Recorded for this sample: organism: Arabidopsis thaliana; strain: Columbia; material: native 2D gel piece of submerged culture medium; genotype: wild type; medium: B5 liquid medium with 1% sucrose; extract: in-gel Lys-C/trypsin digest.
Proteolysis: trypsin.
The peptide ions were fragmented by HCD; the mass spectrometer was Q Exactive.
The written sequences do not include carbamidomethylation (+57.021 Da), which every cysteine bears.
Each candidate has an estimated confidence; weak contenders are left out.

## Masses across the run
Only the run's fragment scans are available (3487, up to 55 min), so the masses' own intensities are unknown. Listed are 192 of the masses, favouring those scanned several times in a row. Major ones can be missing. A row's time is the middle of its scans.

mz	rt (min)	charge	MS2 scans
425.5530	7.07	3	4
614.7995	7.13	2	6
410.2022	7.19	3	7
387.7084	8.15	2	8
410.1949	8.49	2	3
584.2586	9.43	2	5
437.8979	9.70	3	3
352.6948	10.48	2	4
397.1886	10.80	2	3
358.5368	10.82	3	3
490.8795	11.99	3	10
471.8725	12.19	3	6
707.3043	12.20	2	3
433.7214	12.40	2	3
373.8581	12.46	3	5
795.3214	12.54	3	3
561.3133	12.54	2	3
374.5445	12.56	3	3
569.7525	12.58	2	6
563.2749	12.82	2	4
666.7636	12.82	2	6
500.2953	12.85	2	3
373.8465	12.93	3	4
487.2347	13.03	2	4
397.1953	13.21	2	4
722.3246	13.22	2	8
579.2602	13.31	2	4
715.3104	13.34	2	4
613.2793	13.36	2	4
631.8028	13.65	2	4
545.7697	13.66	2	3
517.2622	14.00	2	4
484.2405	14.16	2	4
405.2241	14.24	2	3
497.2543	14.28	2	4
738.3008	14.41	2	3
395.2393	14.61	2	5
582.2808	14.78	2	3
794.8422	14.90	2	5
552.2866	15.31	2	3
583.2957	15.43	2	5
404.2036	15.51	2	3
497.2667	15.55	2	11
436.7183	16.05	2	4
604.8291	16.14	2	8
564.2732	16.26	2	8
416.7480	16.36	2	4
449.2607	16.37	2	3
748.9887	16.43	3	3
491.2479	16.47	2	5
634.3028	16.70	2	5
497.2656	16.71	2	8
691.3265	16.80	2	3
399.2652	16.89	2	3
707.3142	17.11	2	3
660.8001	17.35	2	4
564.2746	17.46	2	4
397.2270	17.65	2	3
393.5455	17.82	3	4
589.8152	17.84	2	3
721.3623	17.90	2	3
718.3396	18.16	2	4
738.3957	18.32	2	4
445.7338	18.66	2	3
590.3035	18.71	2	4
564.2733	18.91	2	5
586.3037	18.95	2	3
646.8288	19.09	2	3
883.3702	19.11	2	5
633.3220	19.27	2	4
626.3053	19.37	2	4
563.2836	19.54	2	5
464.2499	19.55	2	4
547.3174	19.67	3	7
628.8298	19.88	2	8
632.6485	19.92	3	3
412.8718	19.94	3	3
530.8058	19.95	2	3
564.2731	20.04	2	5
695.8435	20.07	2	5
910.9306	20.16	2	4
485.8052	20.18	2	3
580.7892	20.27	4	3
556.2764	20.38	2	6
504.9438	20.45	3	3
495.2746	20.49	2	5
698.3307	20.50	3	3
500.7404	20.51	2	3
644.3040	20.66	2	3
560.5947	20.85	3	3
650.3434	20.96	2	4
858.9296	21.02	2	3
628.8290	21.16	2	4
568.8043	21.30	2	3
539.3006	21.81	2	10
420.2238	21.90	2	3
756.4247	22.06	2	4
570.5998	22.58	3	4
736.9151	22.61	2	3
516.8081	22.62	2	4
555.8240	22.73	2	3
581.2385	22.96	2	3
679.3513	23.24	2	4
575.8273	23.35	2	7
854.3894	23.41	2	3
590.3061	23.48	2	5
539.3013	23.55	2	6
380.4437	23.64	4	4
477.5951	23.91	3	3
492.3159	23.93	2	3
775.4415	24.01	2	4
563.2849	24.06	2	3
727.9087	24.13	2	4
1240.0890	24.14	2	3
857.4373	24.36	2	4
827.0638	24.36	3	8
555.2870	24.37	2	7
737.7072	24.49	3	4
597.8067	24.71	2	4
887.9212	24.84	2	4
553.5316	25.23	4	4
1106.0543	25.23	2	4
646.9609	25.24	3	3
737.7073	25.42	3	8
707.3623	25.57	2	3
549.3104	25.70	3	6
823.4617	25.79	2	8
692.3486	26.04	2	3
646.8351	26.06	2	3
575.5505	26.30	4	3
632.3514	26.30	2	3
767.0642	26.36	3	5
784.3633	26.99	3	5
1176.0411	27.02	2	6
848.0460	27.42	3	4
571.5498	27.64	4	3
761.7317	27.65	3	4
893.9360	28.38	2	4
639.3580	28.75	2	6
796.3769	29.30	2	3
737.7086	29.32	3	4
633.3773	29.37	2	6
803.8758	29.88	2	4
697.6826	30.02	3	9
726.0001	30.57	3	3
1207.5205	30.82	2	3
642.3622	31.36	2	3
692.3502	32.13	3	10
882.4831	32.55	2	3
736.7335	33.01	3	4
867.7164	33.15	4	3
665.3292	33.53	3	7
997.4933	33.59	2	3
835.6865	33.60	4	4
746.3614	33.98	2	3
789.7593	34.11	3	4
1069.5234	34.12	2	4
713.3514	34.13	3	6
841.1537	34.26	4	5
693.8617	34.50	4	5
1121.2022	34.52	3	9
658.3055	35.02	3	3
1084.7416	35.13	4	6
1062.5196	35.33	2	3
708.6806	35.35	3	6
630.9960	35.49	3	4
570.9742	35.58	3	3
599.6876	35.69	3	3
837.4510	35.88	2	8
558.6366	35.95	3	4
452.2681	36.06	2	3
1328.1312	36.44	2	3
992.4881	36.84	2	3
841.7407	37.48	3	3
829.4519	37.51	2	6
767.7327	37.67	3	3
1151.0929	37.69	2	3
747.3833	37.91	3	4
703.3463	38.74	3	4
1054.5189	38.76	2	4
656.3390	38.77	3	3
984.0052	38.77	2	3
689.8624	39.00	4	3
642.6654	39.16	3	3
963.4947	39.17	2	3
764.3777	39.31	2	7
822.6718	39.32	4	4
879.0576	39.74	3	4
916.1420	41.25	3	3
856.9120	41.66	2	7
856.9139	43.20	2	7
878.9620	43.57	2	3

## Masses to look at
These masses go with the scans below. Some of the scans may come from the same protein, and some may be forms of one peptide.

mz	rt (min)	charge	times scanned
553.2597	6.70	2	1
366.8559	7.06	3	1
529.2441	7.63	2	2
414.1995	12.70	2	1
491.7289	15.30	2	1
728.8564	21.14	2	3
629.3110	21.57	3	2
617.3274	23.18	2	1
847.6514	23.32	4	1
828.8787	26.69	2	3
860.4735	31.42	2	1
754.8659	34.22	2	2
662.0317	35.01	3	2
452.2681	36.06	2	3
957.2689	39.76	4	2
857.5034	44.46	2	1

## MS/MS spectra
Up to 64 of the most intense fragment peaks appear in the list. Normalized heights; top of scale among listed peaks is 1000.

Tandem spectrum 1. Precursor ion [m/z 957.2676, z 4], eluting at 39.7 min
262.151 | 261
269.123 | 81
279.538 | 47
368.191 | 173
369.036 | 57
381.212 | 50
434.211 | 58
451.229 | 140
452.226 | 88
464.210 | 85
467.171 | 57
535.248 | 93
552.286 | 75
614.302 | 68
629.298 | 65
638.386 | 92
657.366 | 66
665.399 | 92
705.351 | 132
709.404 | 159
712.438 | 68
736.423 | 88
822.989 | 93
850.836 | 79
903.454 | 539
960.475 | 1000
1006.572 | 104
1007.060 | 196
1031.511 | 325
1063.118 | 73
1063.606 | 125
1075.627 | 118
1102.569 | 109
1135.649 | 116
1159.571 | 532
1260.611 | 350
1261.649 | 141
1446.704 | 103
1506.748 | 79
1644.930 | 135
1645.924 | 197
Leading candidate: GPNSITPNILKPDLIAPGVNILAAWTGAAGPTGLASDSR
ID confidence: strong, 90%
Close rivals: none found
From: Subtilisin-like protease SBT1.7 (SBT1.7, O65351, Arabidopsis thaliana)
Peaks accounted for: 262.151 y2 | 464.210 y4 | 535.248 y5 | 705.351 y7 | 903.454 y9 | 452.226 y9²⁺ | 960.475 y10 | 1031.511 y11 | 1159.571 y13 | 1260.611 y14 | 1446.704 y15 | 269.123 b3 | 1135.649 b11 | 1644.930 b16 | 1006.572 b20²⁺ | 451.229 b5-H2O | 368.191 internal PGVN | 1645.924 b16 13C

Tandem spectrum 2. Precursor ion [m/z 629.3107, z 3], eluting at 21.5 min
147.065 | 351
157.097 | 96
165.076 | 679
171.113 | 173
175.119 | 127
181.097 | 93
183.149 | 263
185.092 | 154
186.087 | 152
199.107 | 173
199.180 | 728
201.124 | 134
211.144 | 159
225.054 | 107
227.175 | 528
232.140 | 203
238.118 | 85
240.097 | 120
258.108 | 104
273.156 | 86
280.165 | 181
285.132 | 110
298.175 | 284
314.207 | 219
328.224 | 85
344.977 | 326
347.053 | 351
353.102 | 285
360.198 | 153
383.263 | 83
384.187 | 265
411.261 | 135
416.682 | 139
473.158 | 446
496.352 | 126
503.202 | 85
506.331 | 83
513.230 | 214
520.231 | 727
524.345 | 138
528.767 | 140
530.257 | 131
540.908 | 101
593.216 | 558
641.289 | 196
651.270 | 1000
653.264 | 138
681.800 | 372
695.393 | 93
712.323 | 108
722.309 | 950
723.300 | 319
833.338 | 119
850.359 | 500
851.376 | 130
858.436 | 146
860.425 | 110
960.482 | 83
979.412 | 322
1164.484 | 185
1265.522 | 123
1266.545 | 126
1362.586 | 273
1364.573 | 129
Leading candidate: ILSPLPTGQEQAMCQGR
ID confidence: very strong, 99%
Close rivals: none found
From: Late embryogenesis abundant (LEA) protein-like protein (At5g60530, A0A654GCX5, Arabidopsis thaliana)
Peaks accounted for: 175.119 y1 | 232.140 y2 | 360.198 y3 | 520.231 y4 | 651.270 y5 | 722.309 y6 | 850.359 y7 | 979.412 y8 | 1164.484 y10 | 1265.522 y11 | 1362.586 y12 | 681.800 y12²⁺ | 227.175 b2 | 314.207 b3 | 411.261 b4 | 524.345 b5 | 503.202 y4-NH3 | 833.338 y7-NH3 | 506.331 b5-H2O | 199.180 a2 | 383.263 a4 | 496.352 a5 | 157.097 internal SP-CO | 171.113 internal PT-CO | 181.097 internal PT-H2O | 183.149 internal PL-CO | 185.092 internal SP | 186.087 internal GQ | 199.107 internal PT | 201.124 internal LS | 211.144 internal PL | 240.097 internal QE-H2O | 258.108 internal QE | 280.165 internal LSP-H2O | 298.175 internal LSP | 384.187 internal PTGQ | 513.230 internal PTGQE | 641.289 internal PTGQEQ

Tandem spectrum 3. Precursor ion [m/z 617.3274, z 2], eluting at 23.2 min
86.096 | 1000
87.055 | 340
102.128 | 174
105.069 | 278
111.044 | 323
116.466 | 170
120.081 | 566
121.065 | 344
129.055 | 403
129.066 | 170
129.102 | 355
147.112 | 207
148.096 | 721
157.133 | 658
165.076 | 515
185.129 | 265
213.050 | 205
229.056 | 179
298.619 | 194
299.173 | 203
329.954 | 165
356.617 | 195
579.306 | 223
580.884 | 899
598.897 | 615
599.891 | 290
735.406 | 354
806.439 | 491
Leading candidate: ALNEAGVGDFIK
ID confidence: very strong, 99%
Close rivals: none found
From: glucan endo-1,3-beta-D-glucosidase (AN1_LOCUS22605, A0A654G246, Arabidopsis thaliana)
Peaks accounted for: 147.112 y1 | 579.306 y5 | 735.406 y7 | 806.439 y8 | 185.129 b2 | 299.173 b3 | 129.102 y1-H2O | 157.133 a2 | 86.096 immonium L/I | 87.055 immonium N | 120.081 immonium F

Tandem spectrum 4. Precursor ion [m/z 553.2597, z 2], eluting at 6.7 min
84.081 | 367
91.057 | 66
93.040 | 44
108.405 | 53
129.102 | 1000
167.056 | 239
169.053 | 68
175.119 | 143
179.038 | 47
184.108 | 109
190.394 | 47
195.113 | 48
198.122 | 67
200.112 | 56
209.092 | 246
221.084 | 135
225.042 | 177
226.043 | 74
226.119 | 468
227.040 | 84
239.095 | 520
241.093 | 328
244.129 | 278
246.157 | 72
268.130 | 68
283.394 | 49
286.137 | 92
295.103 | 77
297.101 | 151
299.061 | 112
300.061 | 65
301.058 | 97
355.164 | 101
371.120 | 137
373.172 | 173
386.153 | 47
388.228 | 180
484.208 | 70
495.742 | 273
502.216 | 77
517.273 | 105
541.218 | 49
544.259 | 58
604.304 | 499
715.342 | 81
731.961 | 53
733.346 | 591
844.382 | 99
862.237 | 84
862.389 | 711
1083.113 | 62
Leading candidate: DKEESEAAAR
ID confidence: very strong, 99%
Close rivals: none found
From: Late embryogenesis abundant (LEA) protein-like protein (At5g60530, A0A654GCX5, Arabidopsis thaliana)
Peaks accounted for: 175.119 y1 | 246.157 y2 | 388.228 y4 | 517.273 y5 | 604.304 y6 | 733.346 y7 | 862.389 y8 | 495.742 y9²⁺ | 244.129 b2 | 373.172 b3 | 502.216 b4 | 715.342 y7-H2O | 844.382 y8-H2O | 226.119 b2-H2O | 355.164 b3-H2O | 484.208 b4-H2O | 544.259 precursor-H2O²⁺ | 84.081 immonium K-NH3

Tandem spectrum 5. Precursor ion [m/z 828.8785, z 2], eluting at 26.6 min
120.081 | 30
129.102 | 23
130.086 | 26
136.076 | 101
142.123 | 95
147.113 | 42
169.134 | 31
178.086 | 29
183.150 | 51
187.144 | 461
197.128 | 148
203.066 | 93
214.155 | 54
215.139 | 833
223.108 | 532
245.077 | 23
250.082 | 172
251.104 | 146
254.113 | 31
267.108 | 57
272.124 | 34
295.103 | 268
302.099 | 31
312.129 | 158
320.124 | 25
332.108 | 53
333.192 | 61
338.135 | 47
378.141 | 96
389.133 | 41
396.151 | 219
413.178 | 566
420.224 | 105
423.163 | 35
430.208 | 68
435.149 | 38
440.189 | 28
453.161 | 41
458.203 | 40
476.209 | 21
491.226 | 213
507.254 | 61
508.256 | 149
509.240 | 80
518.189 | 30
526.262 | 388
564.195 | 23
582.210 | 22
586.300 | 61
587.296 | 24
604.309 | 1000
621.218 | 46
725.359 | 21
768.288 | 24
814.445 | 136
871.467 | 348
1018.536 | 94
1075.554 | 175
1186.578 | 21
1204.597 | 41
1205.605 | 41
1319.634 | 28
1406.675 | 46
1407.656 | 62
Leading candidate: SYSDEGFGPIPSSWK
ID confidence: very strong, 99%
Close rivals: none found
From: Subtilisin-like protease SBT1.7 (SBT1.7, O65351, Arabidopsis thaliana)
Peaks accounted for: 147.113 y1 | 333.192 y2 | 420.224 y3 | 507.254 y4 | 604.309 y5 | 814.445 y7 | 871.467 y8 | 1018.536 y9 | 1075.554 y10 | 1204.597 y11 | 1319.634 y12 | 251.104 b2 | 338.135 b3 | 453.161 b4 | 129.102 y1-H2O | 130.086 y1-NH3 | 586.300 y5-H2O | 1186.578 y11-H2O | 320.124 b3-H2O | 435.149 b4-H2O | 564.195 b5-H2O | 621.218 b6-H2O | 768.288 b7-H2O | 223.108 a2 | 203.066 internal SD | 245.077 internal DE | 254.113 internal PSS-H2O | 272.124 internal PSS | 302.099 internal DEG | 332.108 internal SDE | 389.133 internal SDEG | 458.203 internal PSSW | 120.081 immonium F | 136.076 immonium Y | 1205.605 y11 13C

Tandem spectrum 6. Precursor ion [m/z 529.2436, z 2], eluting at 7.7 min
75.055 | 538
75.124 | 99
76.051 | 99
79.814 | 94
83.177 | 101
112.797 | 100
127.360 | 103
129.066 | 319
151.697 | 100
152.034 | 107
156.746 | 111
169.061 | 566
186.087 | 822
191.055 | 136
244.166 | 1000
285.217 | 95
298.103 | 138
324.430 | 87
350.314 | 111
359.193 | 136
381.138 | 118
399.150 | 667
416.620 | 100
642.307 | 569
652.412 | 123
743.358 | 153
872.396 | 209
Leading candidate: GQETPGEDPK
ID confidence: very strong, 99%
Close rivals: none found
From: Probable beta-D-xylosidase 6 (BXL6, Q9LXA8, Arabidopsis thaliana)
Peaks accounted for: 244.166 y2 | 359.193 y3 | 642.307 y6 | 743.358 y7 | 872.396 y8 | 186.087 b2 | 169.061 b2-NH3 | 298.103 b3-NH3 | 399.150 b4-NH3

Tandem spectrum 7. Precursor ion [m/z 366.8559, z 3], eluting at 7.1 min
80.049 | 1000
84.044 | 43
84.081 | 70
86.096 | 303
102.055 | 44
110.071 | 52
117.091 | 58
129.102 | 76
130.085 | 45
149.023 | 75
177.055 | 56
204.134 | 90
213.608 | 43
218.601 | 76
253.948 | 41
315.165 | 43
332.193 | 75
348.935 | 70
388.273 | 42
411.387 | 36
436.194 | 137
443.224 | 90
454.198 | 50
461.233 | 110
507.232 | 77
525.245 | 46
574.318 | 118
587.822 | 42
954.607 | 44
Leading candidate: HTQSAIEQGK
ID confidence: very strong, 99%
Close rivals: none found
From: Probable beta-D-xylosidase 6 (BXL6, Q9LXA8, Arabidopsis thaliana)
Peaks accounted for: 204.134 y2 | 332.193 y3 | 461.233 y4 | 574.318 y5 | 454.198 b4 | 525.245 b5 | 129.102 y1-H2O | 130.085 y1-NH3 | 315.165 y3-NH3 | 443.224 y4-H2O | 436.194 b4-H2O | 218.601 b4-H2O²⁺ | 507.232 b5-H2O | 84.044 immonium E-H2O | 84.081 immonium K-NH3 | 86.096 immonium L/I | 102.055 immonium E | 110.071 immonium H

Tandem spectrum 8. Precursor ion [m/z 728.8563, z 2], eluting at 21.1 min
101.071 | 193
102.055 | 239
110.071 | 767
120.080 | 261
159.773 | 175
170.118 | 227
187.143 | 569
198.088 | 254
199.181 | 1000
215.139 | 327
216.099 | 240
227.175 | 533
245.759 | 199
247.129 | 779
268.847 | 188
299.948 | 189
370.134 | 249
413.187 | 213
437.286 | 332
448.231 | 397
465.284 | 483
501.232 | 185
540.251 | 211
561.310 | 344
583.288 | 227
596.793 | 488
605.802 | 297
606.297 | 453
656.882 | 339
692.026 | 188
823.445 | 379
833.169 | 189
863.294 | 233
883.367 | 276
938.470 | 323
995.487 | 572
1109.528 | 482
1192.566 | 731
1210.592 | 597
Leading candidate: unknown

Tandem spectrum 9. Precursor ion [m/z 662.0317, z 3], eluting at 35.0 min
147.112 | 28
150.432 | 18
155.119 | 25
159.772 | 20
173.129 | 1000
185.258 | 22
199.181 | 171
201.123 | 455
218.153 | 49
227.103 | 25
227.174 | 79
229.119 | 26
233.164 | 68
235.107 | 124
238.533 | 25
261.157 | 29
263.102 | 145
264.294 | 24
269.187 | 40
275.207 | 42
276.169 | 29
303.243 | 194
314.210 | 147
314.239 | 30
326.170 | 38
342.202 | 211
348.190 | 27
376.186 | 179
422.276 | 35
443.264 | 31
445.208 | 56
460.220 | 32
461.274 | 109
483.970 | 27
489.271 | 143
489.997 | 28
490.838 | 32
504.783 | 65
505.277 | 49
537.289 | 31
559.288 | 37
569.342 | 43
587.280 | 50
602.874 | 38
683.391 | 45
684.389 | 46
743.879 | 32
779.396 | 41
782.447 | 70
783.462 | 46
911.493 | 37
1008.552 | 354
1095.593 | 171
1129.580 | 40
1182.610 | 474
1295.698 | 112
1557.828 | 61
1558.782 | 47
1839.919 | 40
Leading candidate: TVLIDFISSPEVNFFKK
ID confidence: very strong, 99%
Close rivals: none found
From: Glycerophosphodiester phosphodiesterase GDPDL3 (GDPDL3, Q9SZ11, Arabidopsis thaliana)
Peaks accounted for: 147.112 y1 | 275.207 y2 | 422.276 y3 | 569.342 y4 | 683.391 y5 | 342.202 y5²⁺ | 782.447 y6 | 911.493 y7 | 1008.552 y8 | 504.783 y8²⁺ | 1095.593 y9 | 1182.610 y10 | 1295.698 y11 | 779.396 y13²⁺ | 201.123 b2 | 314.210 b3 | 173.129 a2 | 199.181 internal LI-CO | 227.103 internal PE | 227.174 internal LI | 229.119 internal ID | 233.164 internal FI-CO | 235.107 internal DF-CO | 261.157 internal FI | 263.102 internal DF | 276.169 internal FK | 326.170 internal PEV | 348.190 internal FIS | 376.186 internal IDF | 489.271 internal LIDF | 587.280 internal PEVNF

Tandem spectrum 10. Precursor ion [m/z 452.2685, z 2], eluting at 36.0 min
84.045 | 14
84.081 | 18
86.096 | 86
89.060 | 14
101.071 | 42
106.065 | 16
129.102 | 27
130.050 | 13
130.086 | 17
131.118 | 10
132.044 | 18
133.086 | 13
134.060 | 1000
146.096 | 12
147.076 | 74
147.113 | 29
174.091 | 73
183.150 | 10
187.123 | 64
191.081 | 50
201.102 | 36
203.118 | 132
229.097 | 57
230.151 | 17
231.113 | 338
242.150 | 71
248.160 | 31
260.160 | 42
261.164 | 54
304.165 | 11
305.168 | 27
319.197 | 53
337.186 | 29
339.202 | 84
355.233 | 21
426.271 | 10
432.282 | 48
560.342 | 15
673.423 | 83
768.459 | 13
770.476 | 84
Leading candidate: unidentified

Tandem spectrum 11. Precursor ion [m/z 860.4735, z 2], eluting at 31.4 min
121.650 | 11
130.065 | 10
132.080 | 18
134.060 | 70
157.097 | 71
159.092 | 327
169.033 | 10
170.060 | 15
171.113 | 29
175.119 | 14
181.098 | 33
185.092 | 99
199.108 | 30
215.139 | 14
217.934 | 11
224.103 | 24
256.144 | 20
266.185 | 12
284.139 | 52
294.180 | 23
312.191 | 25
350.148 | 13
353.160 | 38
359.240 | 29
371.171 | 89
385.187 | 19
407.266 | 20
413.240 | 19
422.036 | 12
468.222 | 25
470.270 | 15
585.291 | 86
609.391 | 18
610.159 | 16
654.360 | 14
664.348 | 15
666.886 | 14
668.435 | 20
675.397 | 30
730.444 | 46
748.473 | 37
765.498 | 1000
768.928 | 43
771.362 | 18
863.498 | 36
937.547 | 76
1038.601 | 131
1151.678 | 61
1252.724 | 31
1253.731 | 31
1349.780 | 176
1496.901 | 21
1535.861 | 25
Leading candidate: SPWPTLTGDPPLVIAR
ID confidence: very strong, 99%
Close rivals: none found
From: Glycerophosphodiester phosphodiesterase GDPDL3 (GDPDL3, Q9SZ11, Arabidopsis thaliana)
Peaks accounted for: 175.119 y1 | 359.240 y3 | 765.498 y7 | 937.547 y9 | 1038.601 y10 | 1151.678 y11 | 1252.724 y12 | 1349.780 y13 | 675.397 y13²⁺ | 1535.861 y14 | 185.092 b2 | 371.171 b3 | 468.222 b4 | 748.473 y7-NH3 | 863.498 y8-NH3 | 666.886 y13-NH3²⁺ | 353.160 b3-H2O | 664.348 b6-H2O | 157.097 a2 | 171.113 internal PT-CO | 181.098 internal PT-H2O | 199.108 internal PT | 215.139 internal TL | 256.144 internal PW-CO | 284.139 internal PW | 294.180 internal PTL-H2O | 312.191 internal PTL | 385.187 internal WPT | 407.266 internal PPLV | 413.240 internal PTLT | 585.291 internal PTLTGD | 159.092 immonium W | 1253.731 y12 13C

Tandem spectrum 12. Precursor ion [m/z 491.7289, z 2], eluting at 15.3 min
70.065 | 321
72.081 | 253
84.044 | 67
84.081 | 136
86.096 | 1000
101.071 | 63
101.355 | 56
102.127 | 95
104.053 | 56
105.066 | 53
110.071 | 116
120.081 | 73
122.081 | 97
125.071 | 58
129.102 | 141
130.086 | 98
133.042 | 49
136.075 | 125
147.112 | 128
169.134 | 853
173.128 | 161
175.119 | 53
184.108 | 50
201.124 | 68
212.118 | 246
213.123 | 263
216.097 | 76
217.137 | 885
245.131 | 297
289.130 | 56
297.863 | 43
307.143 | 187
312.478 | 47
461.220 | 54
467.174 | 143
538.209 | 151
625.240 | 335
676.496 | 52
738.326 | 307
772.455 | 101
Leading candidate: LMLSACCK
ID confidence: very strong, 99%
Close rivals: none found
From: Probable beta-D-xylosidase 6 (BXL6, Q9LXA8, Arabidopsis thaliana)
Peaks accounted for: 147.112 y1 | 307.143 y2 | 467.174 y3 | 538.209 y4 | 625.240 y5 | 738.326 y6 | 245.131 b2 | 129.102 y1-H2O | 130.086 y1-NH3 | 289.130 y2-H2O | 217.137 a2 | 173.128 internal LS-CO | 201.124 internal LS | 84.081 immonium K-NH3 | 86.096 immonium L/I | 104.053 immonium M | 133.042 immonium C(cam)

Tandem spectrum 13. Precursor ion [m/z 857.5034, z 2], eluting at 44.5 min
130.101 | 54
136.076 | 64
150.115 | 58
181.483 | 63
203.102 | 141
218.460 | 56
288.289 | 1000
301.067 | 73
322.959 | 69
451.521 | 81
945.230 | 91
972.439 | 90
Leading candidate: TTSVIVKLSFTFSRK
ID confidence: weak, 60%
Close rivals: something unlisted (weak, 40%)
From: ATP binding / aminoacyl-tRNA ligase/ nucleotide binding protein (At2g35080, F4IJR9, Arabidopsis thaliana), if the peptide is right
Peaks accounted for: 203.102 b2

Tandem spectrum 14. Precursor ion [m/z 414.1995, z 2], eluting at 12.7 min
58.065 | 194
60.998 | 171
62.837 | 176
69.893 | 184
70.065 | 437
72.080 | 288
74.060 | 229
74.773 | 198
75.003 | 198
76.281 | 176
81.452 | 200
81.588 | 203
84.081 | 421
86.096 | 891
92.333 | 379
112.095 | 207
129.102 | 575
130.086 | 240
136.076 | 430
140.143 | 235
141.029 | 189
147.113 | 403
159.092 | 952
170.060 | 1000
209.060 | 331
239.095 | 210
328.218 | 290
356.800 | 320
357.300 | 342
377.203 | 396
Leading candidate: unidentified

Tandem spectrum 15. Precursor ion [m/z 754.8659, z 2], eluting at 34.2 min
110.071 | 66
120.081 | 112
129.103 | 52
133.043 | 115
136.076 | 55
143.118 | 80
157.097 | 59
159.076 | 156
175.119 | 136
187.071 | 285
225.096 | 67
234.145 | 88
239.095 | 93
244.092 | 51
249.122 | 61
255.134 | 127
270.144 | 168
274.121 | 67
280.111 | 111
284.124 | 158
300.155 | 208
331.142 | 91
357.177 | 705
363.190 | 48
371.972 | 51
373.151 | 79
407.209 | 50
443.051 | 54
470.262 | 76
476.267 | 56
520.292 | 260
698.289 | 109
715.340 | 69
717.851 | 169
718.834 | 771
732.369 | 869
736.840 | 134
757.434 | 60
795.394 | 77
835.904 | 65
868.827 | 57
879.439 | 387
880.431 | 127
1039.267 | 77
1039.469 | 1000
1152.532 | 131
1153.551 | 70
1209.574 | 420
Leading candidate: DALGICFPDLTMR
ID confidence: very strong, 99%
Close rivals: none found
From: Glycerophosphodiester phosphodiesterase GDPDL3 (GDPDL3, Q9SZ11, Arabidopsis thaliana)
Peaks accounted for: 175.119 y1 | 407.209 y3 | 520.292 y4 | 732.369 y6 | 879.439 y7 | 1039.469 y8 | 1209.574 y10 | 187.071 b2 | 300.155 b3 | 357.177 b4 | 470.262 b5 | 715.340 y6-NH3 | 159.076 a2 | 274.121 internal IC | 331.142 internal GIC | 120.081 immonium F | 133.043 immonium C(cam)

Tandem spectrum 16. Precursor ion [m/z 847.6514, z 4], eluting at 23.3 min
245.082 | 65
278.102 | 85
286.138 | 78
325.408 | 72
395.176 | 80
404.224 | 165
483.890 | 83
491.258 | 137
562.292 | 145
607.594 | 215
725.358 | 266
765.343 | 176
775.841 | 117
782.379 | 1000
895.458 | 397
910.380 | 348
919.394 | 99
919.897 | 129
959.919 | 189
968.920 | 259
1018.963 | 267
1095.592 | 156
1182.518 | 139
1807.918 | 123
Leading candidate: SPRDDDGHGTHTSSTAAGSVVEGASLLGYASGTAR
ID confidence: strong, 90%
Close rivals: none found
From: Subtilisin-like protease SBT1.7 (SBT1.7, O65351, Arabidopsis thaliana)
Peaks accounted for: 404.224 y4 | 491.258 y5 | 562.292 y6 | 725.358 y7 | 782.379 y8 | 895.458 y9 | 1095.592 y11 | 919.394 b19²⁺ | 968.920 b20²⁺ | 765.343 y8-NH3 | 910.380 b19-H2O²⁺ | 959.919 b20-H2O²⁺ | 286.138 internal VEG | 919.897 b19²⁺ 13C

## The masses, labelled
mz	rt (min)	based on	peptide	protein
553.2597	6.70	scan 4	DKEESEAAAR	Late embryogenesis abundant (LEA) protein-like protein (A0A654GCX5)
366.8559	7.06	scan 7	HTQSAIEQGK	BXL6
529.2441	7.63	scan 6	GQETPGEDPK	BXL6
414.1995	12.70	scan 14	unknown	-
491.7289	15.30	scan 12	LMLSACCK	BXL6
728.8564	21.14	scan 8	unknown	-
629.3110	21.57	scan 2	ILSPLPTGQEQAMCQGR	Late embryogenesis abundant (LEA) protein-like protein (A0A654GCX5)
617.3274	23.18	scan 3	ALNEAGVGDFIK	glucan endo-1,3-beta-D-glucosidase (A0A654G246)
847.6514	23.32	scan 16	SPRDDDGHGTHTSSTAAGSVVEGASLLGYASGTAR	SBT1.7
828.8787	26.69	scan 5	SYSDEGFGPIPSSWK	SBT1.7
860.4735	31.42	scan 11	SPWPTLTGDPPLVIAR	GDPDL3
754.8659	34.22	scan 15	DALGICFPDLTMR	GDPDL3
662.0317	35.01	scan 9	TVLIDFISSPEVNFFKK	GDPDL3
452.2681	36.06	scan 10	unknown	-
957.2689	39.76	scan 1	GPNSITPNILKPDLIAPGVNILAAWTGAAGPTGLASDSR	SBT1.7
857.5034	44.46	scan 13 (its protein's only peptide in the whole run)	TTSVIVKLSFTFSRK (uncertain)	ATP binding / aminoacyl-tRNA ligase/ nucleotide binding protein (F4IJR9), if the peptide is right (rests on one peptide)

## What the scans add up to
- Scans 1, 5 and 16: 3 peptides of Subtilisin-like protease SBT1.7 (SBT1.7, O65351, Arabidopsis thaliana). These scans cover residues 148-162, 205-239 and 493-531 of its 757 residues.
- Scans 2 and 4: 2 peptides of Late embryogenesis abundant (LEA) protein-like protein (At5g60530, A0A654GCX5, Arabidopsis thaliana). These scans cover residues 128-137 and 140-156 of its 439 residues.
- Scans 6, 7 and 12: 3 peptides of Probable beta-D-xylosidase 6 (BXL6, Q9LXA8, Arabidopsis thaliana). These scans cover residues 168-177, 220-227 and 349-358 of its 792 residues.
- Scans 9, 11 and 15: 3 peptides of Glycerophosphodiester phosphodiesterase GDPDL3 (GDPDL3, Q9SZ11, Arabidopsis thaliana). These scans cover residues 34-49, 86-98 and 199-215 of its 759 residues.